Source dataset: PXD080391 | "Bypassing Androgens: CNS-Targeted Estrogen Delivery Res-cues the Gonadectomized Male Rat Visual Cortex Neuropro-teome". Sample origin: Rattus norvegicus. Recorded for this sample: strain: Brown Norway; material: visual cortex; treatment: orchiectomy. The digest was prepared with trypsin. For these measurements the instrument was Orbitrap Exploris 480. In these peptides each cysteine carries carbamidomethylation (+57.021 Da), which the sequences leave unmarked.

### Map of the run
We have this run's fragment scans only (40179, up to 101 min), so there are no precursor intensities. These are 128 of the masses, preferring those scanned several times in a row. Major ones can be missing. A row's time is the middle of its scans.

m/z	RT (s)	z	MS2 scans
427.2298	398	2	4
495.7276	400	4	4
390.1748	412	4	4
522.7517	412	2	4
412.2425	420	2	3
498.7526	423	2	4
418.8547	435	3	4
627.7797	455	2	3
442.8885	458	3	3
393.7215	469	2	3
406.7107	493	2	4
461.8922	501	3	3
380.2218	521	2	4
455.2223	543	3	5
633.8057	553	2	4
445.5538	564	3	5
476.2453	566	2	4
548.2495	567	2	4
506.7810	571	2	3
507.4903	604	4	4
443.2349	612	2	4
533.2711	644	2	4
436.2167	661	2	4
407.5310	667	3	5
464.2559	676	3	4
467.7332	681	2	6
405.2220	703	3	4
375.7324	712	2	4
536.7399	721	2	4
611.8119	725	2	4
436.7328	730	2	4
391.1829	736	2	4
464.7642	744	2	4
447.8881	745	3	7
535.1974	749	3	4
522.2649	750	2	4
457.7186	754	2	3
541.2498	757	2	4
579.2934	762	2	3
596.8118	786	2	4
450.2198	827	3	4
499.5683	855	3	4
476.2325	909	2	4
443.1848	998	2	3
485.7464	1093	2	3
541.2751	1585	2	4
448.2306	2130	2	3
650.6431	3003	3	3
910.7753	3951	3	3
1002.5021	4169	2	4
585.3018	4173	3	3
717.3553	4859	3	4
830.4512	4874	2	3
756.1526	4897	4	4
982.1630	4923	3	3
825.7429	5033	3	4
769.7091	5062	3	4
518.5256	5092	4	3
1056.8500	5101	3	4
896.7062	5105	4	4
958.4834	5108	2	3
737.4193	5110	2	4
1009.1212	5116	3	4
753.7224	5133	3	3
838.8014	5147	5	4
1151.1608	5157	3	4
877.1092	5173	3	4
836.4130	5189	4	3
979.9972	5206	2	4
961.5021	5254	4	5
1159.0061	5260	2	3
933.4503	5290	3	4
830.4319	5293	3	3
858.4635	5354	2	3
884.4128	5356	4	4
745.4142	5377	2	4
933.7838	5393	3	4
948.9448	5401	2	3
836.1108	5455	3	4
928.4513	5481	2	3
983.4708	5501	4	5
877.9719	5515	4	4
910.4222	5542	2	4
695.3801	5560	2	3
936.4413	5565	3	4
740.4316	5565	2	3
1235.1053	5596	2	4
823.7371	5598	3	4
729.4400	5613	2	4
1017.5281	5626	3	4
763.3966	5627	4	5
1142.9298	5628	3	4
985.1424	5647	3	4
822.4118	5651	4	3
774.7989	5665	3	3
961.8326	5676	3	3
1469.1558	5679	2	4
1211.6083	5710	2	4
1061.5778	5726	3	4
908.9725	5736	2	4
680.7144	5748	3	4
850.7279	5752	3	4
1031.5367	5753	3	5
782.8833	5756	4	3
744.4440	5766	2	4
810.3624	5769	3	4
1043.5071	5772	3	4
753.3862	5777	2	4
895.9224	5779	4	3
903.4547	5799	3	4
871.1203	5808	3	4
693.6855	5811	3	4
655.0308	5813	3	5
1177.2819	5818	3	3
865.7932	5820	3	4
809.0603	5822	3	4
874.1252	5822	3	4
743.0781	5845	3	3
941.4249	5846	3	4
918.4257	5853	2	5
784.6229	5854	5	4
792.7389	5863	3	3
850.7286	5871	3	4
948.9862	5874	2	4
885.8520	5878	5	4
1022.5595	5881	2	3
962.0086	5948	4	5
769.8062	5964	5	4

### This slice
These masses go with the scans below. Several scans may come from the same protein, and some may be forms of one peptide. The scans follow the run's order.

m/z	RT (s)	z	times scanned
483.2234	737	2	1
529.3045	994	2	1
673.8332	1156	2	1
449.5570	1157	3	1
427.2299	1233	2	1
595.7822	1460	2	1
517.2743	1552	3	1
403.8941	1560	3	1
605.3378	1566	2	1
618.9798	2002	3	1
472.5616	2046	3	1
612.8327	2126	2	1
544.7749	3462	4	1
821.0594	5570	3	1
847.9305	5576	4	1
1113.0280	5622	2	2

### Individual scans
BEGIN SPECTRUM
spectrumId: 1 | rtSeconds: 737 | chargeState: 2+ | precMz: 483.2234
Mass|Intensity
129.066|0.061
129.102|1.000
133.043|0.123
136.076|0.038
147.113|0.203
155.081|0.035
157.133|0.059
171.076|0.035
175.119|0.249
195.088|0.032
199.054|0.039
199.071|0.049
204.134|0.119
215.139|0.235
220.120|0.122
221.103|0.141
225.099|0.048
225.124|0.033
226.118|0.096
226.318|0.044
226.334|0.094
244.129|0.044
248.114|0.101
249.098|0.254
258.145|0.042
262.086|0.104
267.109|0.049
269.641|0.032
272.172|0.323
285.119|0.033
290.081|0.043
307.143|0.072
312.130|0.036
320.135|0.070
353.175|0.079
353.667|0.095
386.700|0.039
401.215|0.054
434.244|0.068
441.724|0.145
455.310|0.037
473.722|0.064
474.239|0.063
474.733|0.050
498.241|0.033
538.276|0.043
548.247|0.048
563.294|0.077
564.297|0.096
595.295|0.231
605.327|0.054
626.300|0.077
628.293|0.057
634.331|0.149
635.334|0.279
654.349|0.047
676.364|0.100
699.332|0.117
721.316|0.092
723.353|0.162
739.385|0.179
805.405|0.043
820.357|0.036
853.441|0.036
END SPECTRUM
Ion assignments:
y1 +K: 147.113
y2 +G: 204.134
y6: 605.327
y7 +A: 676.364
y8 +E: 805.405
b2 +CE: 290.081
y1-H2O: 129.102
a1: 133.043
a2: 262.086
Sequence: CEASNTVGK - strong, 90%
Source protein: Cell adhesion molecule 1 (Cadm1, Q6AYP5)

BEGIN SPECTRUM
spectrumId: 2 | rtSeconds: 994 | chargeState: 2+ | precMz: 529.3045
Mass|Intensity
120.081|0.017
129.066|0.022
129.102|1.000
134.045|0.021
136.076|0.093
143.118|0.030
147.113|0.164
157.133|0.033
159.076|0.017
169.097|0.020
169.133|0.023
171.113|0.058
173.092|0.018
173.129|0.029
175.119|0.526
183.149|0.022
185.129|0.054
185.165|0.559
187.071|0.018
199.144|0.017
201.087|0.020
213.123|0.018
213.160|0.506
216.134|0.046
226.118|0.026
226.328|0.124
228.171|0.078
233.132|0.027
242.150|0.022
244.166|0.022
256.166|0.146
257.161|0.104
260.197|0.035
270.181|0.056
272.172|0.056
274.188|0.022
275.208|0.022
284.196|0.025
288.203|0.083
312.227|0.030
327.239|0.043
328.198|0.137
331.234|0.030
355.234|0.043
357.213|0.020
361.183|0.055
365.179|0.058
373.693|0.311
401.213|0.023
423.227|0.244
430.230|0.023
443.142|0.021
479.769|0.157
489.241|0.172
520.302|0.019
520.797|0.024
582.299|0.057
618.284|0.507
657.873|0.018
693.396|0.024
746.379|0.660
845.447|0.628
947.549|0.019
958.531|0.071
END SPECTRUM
Ion assignments:
y1 +R: 175.119
y3 +GE: 361.183
y4 +Q: 489.241
y5 +E: 618.284
y6 +K: 746.379
y6^2+: 373.693
y7 +V: 845.447
y7^2+: 423.227
y8 +L: 958.531
y8^2+: 479.769
b2 +VL: 213.160
b3 +V: 312.227
y6-NH3^2+: 365.179
a2: 185.165
prec-H2O^2+: 520.302
internal GE-CO: 159.076
internal GE: 187.071
internal VK: 228.171
internal VKE: 357.213
Sequence: VLVKEQGER - very strong, 99%
Source protein: Coronin-1B (Coro1b, O89046)

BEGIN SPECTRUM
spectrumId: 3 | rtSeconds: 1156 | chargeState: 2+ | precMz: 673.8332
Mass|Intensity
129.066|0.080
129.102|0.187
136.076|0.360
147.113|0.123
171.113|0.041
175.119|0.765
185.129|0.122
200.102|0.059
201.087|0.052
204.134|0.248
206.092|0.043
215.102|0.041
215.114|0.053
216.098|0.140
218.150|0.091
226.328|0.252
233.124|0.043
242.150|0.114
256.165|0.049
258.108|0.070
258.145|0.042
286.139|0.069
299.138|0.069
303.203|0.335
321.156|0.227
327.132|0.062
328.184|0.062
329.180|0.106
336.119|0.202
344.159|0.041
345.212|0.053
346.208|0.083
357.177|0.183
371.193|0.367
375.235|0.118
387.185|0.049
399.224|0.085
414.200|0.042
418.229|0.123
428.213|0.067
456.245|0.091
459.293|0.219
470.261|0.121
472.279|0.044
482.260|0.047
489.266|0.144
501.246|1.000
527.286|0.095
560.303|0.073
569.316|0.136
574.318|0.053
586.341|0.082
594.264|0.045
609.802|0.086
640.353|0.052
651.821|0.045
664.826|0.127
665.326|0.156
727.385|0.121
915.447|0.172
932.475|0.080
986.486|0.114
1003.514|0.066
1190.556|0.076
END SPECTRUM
Ion assignments:
y1 +R: 175.119
y5: 586.341
y9: 932.475
y10 +A: 1003.514
y12^2+ +SQ: 609.802
b2 +GA: 129.066
b3 +S: 216.098
b4 +Q: 344.159
y5-NH3: 569.316
y6-NH3: 640.353
y7-NH3: 727.385
y9-NH3: 915.447
y10-NH3: 986.486
b4-NH3: 327.132
prec-H2O^2+: 664.826
prec-NH3^2+: 665.326
Sequence: GASQAGMSAPGTRR - strong, 90%
Source protein: Calponin-3 (Cnn3, P37397)

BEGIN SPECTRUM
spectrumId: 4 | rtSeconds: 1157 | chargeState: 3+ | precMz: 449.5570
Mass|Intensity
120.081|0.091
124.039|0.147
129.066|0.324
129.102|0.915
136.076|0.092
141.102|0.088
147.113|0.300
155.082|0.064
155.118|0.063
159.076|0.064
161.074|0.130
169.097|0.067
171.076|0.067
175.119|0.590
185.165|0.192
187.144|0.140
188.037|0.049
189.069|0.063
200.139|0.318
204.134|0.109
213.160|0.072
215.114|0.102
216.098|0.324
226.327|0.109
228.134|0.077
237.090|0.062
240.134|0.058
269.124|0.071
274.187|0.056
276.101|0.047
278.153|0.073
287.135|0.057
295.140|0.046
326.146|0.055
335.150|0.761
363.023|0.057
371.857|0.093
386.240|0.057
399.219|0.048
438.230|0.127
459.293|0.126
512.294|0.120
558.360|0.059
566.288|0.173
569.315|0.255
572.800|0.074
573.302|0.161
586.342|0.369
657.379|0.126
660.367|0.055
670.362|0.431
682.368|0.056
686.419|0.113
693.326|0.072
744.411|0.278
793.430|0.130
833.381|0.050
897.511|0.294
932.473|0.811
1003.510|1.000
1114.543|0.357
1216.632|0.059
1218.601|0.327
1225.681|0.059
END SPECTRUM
The same neutral mass as scan 3, at another charge and at about the same time. The peaks in common include scan 3's b2, b3, y1, y5, y9 and y10.
Ion assignments:
y1 +R: 175.119
y5: 586.342
y6 +A: 657.379
y7 +S: 744.411
y8^2+ +M: 438.230
y9 +G: 932.473
y10 +A: 1003.510
y11^2+ +Q: 566.288
y12 +S: 1218.601
b2 +GA: 129.066
b3 +S: 216.098
y5-NH3: 569.315
y11-NH3: 1114.543
b4-H2O: 326.146
internal AP-CO: 141.102
internal PG: 155.082
internal AS: 159.076
internal GM-CO: 161.074
internal AP: 169.097
internal GM: 189.069
internal ASQ-H2O: 269.124
internal GMS: 276.101
internal ASQ: 287.135
Sequence: GASQAGMSAPGTRR - very strong, 99%
Source protein: Calponin-3 (Cnn3, P37397)

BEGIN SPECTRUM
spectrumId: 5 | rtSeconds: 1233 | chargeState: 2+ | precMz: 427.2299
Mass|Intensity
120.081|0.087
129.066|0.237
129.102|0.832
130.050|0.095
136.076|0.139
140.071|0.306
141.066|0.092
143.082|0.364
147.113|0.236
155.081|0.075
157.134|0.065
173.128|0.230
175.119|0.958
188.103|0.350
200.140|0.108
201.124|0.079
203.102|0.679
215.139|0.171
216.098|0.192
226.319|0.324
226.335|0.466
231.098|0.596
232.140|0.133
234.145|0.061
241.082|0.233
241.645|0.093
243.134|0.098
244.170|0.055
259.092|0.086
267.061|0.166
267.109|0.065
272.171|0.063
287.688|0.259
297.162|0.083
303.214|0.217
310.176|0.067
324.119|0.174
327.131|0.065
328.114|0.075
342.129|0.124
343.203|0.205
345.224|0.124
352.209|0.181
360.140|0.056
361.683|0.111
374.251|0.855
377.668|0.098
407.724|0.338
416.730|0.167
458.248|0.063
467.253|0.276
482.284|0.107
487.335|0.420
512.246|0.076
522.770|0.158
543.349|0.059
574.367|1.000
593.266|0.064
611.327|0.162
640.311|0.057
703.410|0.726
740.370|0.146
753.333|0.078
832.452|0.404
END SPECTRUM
Ion assignments:
y1 +R: 175.119
y2 +G: 232.140
y3 +L: 345.224
y4 +H: 482.284
y4^2+: 241.645
y5 +E: 611.327
y6 +E: 740.370
b2 +LE: 243.134
y5-H2O^2+: 297.162
y6-H2O^2+: 361.683
a2: 215.139
Sequence: LEEHLGR - strong, 90%
Source protein: Coronin-1B (Coro1b, O89046)
Probable co-eluting peptide: NTETEESLAKR (3+, m/z 426.55): b2 216.098, y2 303.214, y3 374.251, y4 487.335, y5 574.367, y6 703.410, y7 832.452

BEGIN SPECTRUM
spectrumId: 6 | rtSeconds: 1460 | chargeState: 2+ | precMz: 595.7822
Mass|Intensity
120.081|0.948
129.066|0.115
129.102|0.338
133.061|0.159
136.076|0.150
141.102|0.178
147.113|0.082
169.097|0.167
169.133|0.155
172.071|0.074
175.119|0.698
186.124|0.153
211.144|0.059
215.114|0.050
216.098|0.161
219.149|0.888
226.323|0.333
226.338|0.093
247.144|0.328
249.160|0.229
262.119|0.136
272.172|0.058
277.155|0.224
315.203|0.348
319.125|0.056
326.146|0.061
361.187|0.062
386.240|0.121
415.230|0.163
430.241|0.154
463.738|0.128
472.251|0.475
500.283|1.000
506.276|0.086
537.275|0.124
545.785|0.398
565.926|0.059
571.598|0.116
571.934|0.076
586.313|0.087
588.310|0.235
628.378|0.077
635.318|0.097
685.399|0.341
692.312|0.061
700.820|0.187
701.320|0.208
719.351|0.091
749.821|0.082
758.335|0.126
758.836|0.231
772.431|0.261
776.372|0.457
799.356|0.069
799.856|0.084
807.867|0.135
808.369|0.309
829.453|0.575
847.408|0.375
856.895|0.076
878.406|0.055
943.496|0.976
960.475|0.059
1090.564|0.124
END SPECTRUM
Compared with scan 4, this peptide measures about 156.10 Da lighter. The peaks in common include scan 4's b2, b3 and y1. Shifted by that mass: scan 4's y5 to 430.241 (y4 here), y7 to 588.310 (y6 here), y9 to 776.372 (y8 here), y10 to 847.408 (y9 here).
Ion assignments:
y1 +R: 175.119
y4 +PGT: 430.241
y6 +SA: 588.310
y7 +M: 719.351
y8 +G: 776.372
y9 +A: 847.408
b2 +GA: 129.066
b3 +S: 216.098
b4-H2O: 326.146
Sequence: GASQAGMSAPGTR - very strong, 99%
Source protein: Calponin-3 (Cnn3, P37397)
Probable co-eluting peptide: VFNGSGKPIDR (2+, m/z 595.32): b2 247.144, b3 361.187, y4 500.283, y5 628.378, y6 685.399, y7 772.431, y8 829.453, y9 943.496, y10 1090.564

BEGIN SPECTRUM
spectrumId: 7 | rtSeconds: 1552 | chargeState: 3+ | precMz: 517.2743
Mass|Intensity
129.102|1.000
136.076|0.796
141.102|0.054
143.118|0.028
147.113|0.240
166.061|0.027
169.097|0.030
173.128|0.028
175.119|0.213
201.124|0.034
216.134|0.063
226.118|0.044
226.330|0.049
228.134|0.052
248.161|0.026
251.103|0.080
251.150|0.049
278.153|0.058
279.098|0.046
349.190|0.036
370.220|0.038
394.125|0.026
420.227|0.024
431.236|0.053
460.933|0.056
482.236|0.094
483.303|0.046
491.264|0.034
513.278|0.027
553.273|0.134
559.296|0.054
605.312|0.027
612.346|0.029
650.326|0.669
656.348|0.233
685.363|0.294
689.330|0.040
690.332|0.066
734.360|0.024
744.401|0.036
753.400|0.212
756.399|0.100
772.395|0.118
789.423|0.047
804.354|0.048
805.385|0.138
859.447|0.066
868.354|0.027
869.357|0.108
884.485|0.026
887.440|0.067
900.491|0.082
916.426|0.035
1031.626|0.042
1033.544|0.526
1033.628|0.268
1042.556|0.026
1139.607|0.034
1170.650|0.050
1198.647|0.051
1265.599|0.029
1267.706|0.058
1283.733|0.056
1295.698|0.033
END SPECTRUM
Ion assignments:
y1 +R: 175.119
y4 +GYS: 482.236
y5 +A: 553.273
y6 +P: 650.326
b3 +RNV: 370.220
b4 +L: 483.303
b6 +SD: 685.363
b7 +S: 772.395
b8 +K: 900.491
a7: 744.401
internal PAG: 226.118
imm Y: 136.076
Sequence: RNVLSDSKPAGYSR - very strong, 99%
Source protein: Coronin-1B (Coro1b, O89046)

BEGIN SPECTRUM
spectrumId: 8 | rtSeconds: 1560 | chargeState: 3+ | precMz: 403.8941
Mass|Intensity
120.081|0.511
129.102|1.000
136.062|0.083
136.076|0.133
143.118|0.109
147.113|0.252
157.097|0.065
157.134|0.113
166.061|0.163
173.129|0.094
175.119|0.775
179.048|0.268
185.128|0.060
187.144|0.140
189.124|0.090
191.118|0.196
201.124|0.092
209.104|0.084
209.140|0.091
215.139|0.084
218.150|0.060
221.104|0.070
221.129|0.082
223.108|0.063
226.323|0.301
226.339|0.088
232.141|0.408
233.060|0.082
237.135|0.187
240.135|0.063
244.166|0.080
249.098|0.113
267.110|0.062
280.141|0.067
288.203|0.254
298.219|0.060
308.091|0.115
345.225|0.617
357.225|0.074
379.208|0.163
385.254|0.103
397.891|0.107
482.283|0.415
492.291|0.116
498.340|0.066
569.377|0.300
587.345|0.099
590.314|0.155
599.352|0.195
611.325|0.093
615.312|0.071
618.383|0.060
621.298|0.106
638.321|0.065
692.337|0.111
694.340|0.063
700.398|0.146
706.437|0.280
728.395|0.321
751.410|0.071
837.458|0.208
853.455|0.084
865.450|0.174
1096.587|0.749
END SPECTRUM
Compared with scan 5, this peptide measures about 356.22 Da heavier. Shared peaks include scan 5's y1, y2, y3, y4 and y5. Shifted by that mass: scan 5's b2 to 599.352 (b5 here), y6 to 1096.587 (y9 here).
Ion assignments:
y1 +R: 175.119
y2 +G: 232.141
y3 +L: 345.225
y4 +H: 482.283
y5 +E: 611.325
y7 +LE: 853.455
y9 +SR: 1096.587
b2 +IS: 201.124
b3 +R: 357.225
b5 +LE: 599.352
b6 +E: 728.395
b7 +H: 865.450
a2: 173.129
a6: 700.398
a7: 837.458
prec-H2O^3+: 397.891
Sequence: ISRLEEHLGR - very strong, 99%
Source protein: Coronin-1B (Coro1b, O89046)

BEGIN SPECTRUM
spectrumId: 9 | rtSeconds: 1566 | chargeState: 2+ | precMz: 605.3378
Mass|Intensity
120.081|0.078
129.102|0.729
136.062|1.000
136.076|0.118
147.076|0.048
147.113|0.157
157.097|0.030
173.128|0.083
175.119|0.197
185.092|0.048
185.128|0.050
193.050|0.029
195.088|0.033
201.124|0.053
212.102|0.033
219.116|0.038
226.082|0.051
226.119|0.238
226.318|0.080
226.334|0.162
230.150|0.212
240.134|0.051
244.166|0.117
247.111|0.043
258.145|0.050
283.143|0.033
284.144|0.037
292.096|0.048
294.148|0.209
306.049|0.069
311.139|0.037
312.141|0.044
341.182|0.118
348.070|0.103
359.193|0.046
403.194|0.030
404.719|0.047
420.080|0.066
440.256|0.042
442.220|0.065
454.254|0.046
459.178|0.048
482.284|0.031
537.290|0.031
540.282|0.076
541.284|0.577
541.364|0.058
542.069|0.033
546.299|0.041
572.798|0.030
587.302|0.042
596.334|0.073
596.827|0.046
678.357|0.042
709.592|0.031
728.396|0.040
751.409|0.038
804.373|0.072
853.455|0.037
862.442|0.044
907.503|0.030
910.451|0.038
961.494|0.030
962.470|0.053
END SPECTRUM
Same neutral mass as scan 8, at another charge and at about the same time. Recurring here: that scan's b2, b6, y1, y4 and y7.
Ion assignments:
y1 +R: 175.119
y4 +HLG: 482.284
y7 +LEE: 853.455
b2 +IS: 201.124
b6: 728.396
y9-NH3^2+: 540.282
a2: 173.128
prec-H2O^2+: 596.334
prec-NH3^2+: 596.827
Sequence: ISRLEEHLGR - strong, 90%
Source protein: Coronin-1B (Coro1b, O89046)

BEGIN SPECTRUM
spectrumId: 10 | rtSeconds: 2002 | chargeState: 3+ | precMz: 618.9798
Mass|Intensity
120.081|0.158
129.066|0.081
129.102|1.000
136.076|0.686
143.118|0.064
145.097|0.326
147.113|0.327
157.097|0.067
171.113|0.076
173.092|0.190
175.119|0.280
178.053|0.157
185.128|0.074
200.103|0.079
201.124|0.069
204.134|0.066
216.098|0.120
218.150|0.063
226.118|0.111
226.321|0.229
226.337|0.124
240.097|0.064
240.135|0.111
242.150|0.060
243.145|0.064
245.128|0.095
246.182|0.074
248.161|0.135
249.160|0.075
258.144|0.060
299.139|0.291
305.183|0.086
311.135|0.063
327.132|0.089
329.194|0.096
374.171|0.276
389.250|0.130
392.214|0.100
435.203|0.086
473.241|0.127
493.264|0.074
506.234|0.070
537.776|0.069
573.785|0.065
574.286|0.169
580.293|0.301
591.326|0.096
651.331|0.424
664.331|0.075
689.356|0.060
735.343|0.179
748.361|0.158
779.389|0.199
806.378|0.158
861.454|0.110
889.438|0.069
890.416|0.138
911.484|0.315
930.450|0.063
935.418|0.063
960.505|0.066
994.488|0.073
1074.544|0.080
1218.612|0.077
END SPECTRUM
Ion assignments:
y1 +K: 147.113
y2 +A: 218.150
y3 +S: 305.183
y4 +S: 392.214
y5 +T: 493.264
y6 +S: 580.293
y7 +A: 651.331
y8 +Q: 779.389
y10 +SQ: 994.488
b2 +TA: 173.092
b7: 748.361
b8 +L: 861.454
y1-H2O: 129.102
y2-NH3: 201.124
y9-H2O: 889.438
y9-NH3: 890.416
y12-H2O^2+: 573.785
y12-NH3^2+: 574.286
a2: 145.097
internal GLS-H2O: 240.135
internal GLS: 258.144
imm F: 120.081
Sequence: TANKFEGLSQQASTSSAK - very strong, 99%
Source protein: Arf-GAP with SH3 domain, ANK repeat and PH domain-containing protein 1 (Asap1, Q1AAU6)
Probable co-eluting peptide: DGEEAGAYDGPR (2+, m/z 618.76): y1 175.119, y3 329.194, y7 735.343, y8 806.378, y9 935.418

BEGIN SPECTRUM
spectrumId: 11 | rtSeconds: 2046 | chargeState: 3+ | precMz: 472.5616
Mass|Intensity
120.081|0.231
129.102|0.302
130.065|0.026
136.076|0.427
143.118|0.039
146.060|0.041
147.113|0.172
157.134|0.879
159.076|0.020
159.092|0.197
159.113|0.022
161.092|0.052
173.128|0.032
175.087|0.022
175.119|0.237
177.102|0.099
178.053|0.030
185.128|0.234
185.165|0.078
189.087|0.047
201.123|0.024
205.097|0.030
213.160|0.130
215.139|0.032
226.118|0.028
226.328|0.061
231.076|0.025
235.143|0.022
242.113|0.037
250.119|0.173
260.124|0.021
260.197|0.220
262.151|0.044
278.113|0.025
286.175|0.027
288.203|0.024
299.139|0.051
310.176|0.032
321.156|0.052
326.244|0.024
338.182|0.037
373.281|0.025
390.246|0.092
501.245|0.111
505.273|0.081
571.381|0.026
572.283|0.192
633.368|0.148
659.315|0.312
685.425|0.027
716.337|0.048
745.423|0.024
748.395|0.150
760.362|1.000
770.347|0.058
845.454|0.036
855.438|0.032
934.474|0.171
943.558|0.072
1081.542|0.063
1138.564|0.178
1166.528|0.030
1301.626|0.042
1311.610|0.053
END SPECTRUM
Ion assignments:
y1 +R: 175.119
y2 +S: 262.151
y3 +K: 390.246
y4 +D: 505.273
y5 +K: 633.368
y6 +D: 748.395
y7 +W: 934.474
y8 +F: 1081.542
y9 +G: 1138.564
y10 +Y: 1301.626
b2 +NY: 278.113
a2: 250.119
imm F: 120.081
imm Y: 136.076
imm W: 159.092
Sequence: NYGFWDKDKSR - very strong, 99%
Source protein: Hyaluronan and proteoglycan link protein 1 (Hapln1, P03994)

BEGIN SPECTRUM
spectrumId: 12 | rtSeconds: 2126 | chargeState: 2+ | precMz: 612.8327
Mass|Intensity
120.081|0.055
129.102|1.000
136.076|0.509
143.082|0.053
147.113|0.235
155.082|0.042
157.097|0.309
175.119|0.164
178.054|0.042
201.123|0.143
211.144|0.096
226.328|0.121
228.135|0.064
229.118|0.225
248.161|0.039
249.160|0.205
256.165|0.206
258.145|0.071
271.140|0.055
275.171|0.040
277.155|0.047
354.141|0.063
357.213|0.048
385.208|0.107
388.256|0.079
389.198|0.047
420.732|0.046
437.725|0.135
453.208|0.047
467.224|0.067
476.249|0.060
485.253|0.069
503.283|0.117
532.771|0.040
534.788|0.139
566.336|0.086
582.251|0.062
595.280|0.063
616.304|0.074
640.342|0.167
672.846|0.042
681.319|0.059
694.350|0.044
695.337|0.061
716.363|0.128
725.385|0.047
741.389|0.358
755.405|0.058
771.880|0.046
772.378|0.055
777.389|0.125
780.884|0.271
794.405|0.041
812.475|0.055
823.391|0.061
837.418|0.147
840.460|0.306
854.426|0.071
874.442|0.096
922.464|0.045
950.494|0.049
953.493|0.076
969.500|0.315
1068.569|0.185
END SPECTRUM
Ion assignments:
y1 +K: 147.113
y2 +Q: 275.171
y3 +L: 388.256
y4 +D: 503.283
y5 +H: 640.342
y6 +T: 741.389
y7 +V: 840.460
y7^2+: 420.732
y8 +E: 969.500
y8^2+: 485.253
y9 +V: 1068.569
y9^2+: 534.788
b2 +GV: 157.097
b3 +V: 256.165
b4 +E: 385.208
b8: 837.418
b9 +L: 950.494
y2-NH3: 258.145
y8-H2O^2+: 476.249
a2: 129.102
a4: 357.213
internal VT: 201.123
internal VE: 229.118
internal THD: 354.141
internal VTHD: 453.208
internal EVTH: 467.224
Sequence: GVVEVTHDLQK - very strong, 99%
Source protein: Serpin H1 (Serpinh1, P29457)

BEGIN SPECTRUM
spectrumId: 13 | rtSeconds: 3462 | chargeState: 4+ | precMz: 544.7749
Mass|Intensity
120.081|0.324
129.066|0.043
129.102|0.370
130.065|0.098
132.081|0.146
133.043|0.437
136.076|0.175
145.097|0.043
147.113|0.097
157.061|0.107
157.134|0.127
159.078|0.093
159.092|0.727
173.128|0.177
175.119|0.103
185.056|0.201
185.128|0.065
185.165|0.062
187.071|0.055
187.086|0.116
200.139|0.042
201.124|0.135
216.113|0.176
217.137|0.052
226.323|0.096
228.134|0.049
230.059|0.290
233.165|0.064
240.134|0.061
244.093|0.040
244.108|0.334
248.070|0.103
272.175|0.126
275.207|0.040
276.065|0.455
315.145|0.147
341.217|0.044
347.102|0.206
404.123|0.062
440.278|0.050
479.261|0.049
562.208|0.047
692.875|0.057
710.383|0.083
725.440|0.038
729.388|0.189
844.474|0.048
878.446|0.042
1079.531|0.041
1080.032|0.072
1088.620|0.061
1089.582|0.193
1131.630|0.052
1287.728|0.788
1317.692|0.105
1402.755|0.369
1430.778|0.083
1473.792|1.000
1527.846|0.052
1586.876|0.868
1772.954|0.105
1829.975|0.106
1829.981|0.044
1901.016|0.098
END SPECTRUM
Ion assignments:
y1 +R: 175.119
y2 +P: 272.175
y6: 725.440
y11: 1287.728
y12 +D: 1402.755
y13 +A: 1473.792
y14 +L: 1586.876
y15 +W: 1772.954
y16 +G: 1829.975
y17 +A: 1901.016
b2 +CD: 276.065
b3 +A: 347.102
b4 +G: 404.123
y12-H2O^2+: 692.875
a1: 133.043
a2: 248.070
internal AG: 129.066
internal LA-CO: 157.134
internal DA-CO: 159.078
internal IS-CO: 173.128
internal LA: 185.128
internal DA: 187.071
internal IS: 201.124
internal GW-CO: 216.113
internal DAG: 244.093
internal GW: 244.108
internal AGW: 315.145
imm Y: 136.076
imm W: 159.092
Sequence: CDAGWLADGSVRYPISRPR - very strong, 99%
Source protein: Hyaluronan and proteoglycan link protein 1 (Hapln1, P03994)

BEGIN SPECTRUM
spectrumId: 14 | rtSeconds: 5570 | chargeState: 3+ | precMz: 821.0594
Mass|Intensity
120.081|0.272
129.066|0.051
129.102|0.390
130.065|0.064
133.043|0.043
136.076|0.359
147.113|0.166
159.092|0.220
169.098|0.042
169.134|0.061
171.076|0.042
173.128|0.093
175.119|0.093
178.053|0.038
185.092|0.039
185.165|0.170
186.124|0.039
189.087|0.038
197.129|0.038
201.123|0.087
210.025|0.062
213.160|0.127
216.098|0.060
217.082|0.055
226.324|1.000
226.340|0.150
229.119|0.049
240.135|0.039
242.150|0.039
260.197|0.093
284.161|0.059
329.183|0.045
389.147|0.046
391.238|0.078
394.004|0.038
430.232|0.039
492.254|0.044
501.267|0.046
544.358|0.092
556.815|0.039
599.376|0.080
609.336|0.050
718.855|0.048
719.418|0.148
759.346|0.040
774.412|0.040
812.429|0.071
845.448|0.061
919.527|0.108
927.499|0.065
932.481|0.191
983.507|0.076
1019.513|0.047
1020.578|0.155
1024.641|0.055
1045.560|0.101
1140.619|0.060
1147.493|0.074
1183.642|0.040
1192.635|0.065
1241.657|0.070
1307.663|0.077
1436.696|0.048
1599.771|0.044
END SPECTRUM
Ion assignments:
y1 +K: 147.113
y2 +L: 260.197
y3 +M: 391.238
y6 +SQL: 719.418
y8 +VT: 919.527
y9 +T: 1020.578
y10 +Y: 1183.642
b2 +GK: 186.124
b5 +SEV: 501.267
b7 +EE: 759.346
b10 +WSD: 1147.493
y1-H2O: 129.102
b2-NH3: 169.098
internal SQL: 329.183
internal WSD: 389.147
internal TSQL: 430.232
imm Y: 136.076
imm W: 159.092
Sequence: GKSEVEEWSDMYTVTSQLMLK - very strong, 99%
Source protein: Cell adhesion molecule 1 (Cadm1, Q6AYP5)

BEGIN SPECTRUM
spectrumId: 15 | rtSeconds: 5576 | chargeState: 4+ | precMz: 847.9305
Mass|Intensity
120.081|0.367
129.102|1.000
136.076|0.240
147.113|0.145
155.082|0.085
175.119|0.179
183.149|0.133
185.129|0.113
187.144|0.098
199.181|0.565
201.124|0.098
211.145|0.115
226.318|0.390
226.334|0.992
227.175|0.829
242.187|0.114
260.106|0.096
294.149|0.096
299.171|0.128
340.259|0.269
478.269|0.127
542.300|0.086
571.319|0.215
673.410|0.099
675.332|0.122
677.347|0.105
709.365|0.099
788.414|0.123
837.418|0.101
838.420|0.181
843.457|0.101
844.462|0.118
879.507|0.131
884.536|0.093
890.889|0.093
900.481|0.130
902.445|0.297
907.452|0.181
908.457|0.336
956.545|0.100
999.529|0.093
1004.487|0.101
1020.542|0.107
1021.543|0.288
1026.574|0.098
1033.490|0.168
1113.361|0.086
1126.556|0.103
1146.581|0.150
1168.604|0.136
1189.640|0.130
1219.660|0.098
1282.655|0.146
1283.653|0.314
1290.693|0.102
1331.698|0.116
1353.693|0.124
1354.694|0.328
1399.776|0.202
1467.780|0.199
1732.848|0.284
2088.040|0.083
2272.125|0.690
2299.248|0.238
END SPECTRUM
Ion assignments:
y1 +R: 175.119
y8: 1033.490
y9 +L: 1146.581
y11 +GK: 1331.698
y15^2+: 838.420
y16 +G: 1732.848
y17^2+ +A: 902.445
y20 +GNL: 2088.040
y22 +PS: 2272.125
b8: 675.332
b9 +I: 788.414
b11 +TD: 1004.487
b14-H2O: 1283.653
internal NLA: 299.171
Sequence: SGVSTATAITDIPSGNLAGSGEAGKLEEVMQELR - strong, 90%
Source protein: a variant or close relative of Coronin-1B (Coro1b, O89046)
Probable co-eluting peptide: ILLANFLAQTEALM(+15.99)K (2+, m/z 846.47): y1 147.113, b2 227.175, y2 294.149, b3 340.259, y4 478.269, y8 907.452, y9 1020.542

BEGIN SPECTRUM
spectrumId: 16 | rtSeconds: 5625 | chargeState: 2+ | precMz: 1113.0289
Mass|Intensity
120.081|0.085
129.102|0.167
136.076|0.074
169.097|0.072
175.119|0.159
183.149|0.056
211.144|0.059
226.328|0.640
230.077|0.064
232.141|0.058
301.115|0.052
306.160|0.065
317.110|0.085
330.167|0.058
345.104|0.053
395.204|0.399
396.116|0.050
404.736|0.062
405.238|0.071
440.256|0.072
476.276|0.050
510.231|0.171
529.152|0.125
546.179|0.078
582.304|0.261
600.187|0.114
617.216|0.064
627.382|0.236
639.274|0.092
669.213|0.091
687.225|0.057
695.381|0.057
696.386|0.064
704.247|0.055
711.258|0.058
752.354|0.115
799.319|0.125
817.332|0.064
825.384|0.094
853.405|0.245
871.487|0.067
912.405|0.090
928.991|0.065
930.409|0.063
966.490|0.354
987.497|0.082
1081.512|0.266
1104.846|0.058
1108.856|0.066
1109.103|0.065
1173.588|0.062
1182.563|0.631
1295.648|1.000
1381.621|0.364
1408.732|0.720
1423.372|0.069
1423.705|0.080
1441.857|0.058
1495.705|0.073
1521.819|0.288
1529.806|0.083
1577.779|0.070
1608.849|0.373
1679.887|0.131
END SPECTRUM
Ion assignments:
y1 +R: 175.119
y2 +G: 232.141
y3 +Y: 395.204
y4 +D: 510.231
y5 +E: 639.274
y6 +L: 752.354
y7 +T: 853.405
y8 +L: 966.490
y9 +D: 1081.512
y10 +T: 1182.563
y11 +I: 1295.648
y12 +I: 1408.732
y13 +L: 1521.819
y14 +S: 1608.849
y15 +A: 1679.887
b4: 317.110
b6 +ND: 546.179
b7 +A: 617.216
b8 +S: 704.247
b9 +L: 817.332
b10 +I: 930.409
b6-NH3: 529.152
b7-NH3: 600.187
b8-NH3: 687.225
b9-H2O: 799.319
b10-H2O: 912.405
internal DN: 230.077
internal NDA: 301.115
internal ITD: 330.167
internal DND: 345.104
imm Y: 136.076
Sequence: GGSDNDASLIITDLTLEDYGR - very strong, 99%
Source protein: Hyaluronan and proteoglycan link protein 1 (Hapln1, P03994)

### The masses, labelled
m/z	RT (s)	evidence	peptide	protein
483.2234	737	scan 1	CEASNTVGK	Cadm1
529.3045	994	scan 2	VLVKEQGER	Coro1b
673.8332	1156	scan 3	GASQAGMSAPGTRR	Cnn3
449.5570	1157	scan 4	GASQAGMSAPGTRR	Cnn3
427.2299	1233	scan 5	LEEHLGR	Coro1b
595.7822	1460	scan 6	GASQAGMSAPGTR	Cnn3
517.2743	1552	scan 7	RNVLSDSKPAGYSR	Coro1b
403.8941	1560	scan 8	ISRLEEHLGR	Coro1b
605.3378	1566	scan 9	ISRLEEHLGR	Coro1b
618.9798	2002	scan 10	TANKFEGLSQQASTSSAK	Asap1
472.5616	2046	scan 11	NYGFWDKDKSR	Hapln1
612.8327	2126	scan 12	GVVEVTHDLQK	Serpinh1
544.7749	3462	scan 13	CDAGWLADGSVRYPISRPR	Hapln1
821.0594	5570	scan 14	GKSEVEEWSDMYTVTSQLMLK	Cadm1
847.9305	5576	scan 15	SGVSTATAITDIPSGNLAGSGEAGKLEEVMQELR	a variant or close relative of Coro1b
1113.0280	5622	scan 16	GGSDNDASLIITDLTLEDYGR	Hapln1

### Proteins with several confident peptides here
- Scans 1 and 14: 2 peptides of Cell adhesion molecule 1 (Cadm1, Q6AYP5). These scans cover residues 191-211 and 316-324 of its 476 residues.
- Scans 2, 5, 7, 8, 9 and 15: 5 peptides of Coronin-1B (Coro1b, O89046) or of its close relatives.
- Scans 3, 4 and 6: 2 peptides of Calponin-3 (Cnn3, P37397). These scans cover residues 213-226 of its 330 residues.
- Scans 11, 13 and 16: 3 peptides of Hyaluronan and proteoglycan link protein 1 (Hapln1, P03994). These scans cover residues 116-136, 237-247 and 304-322 of its 354 residues.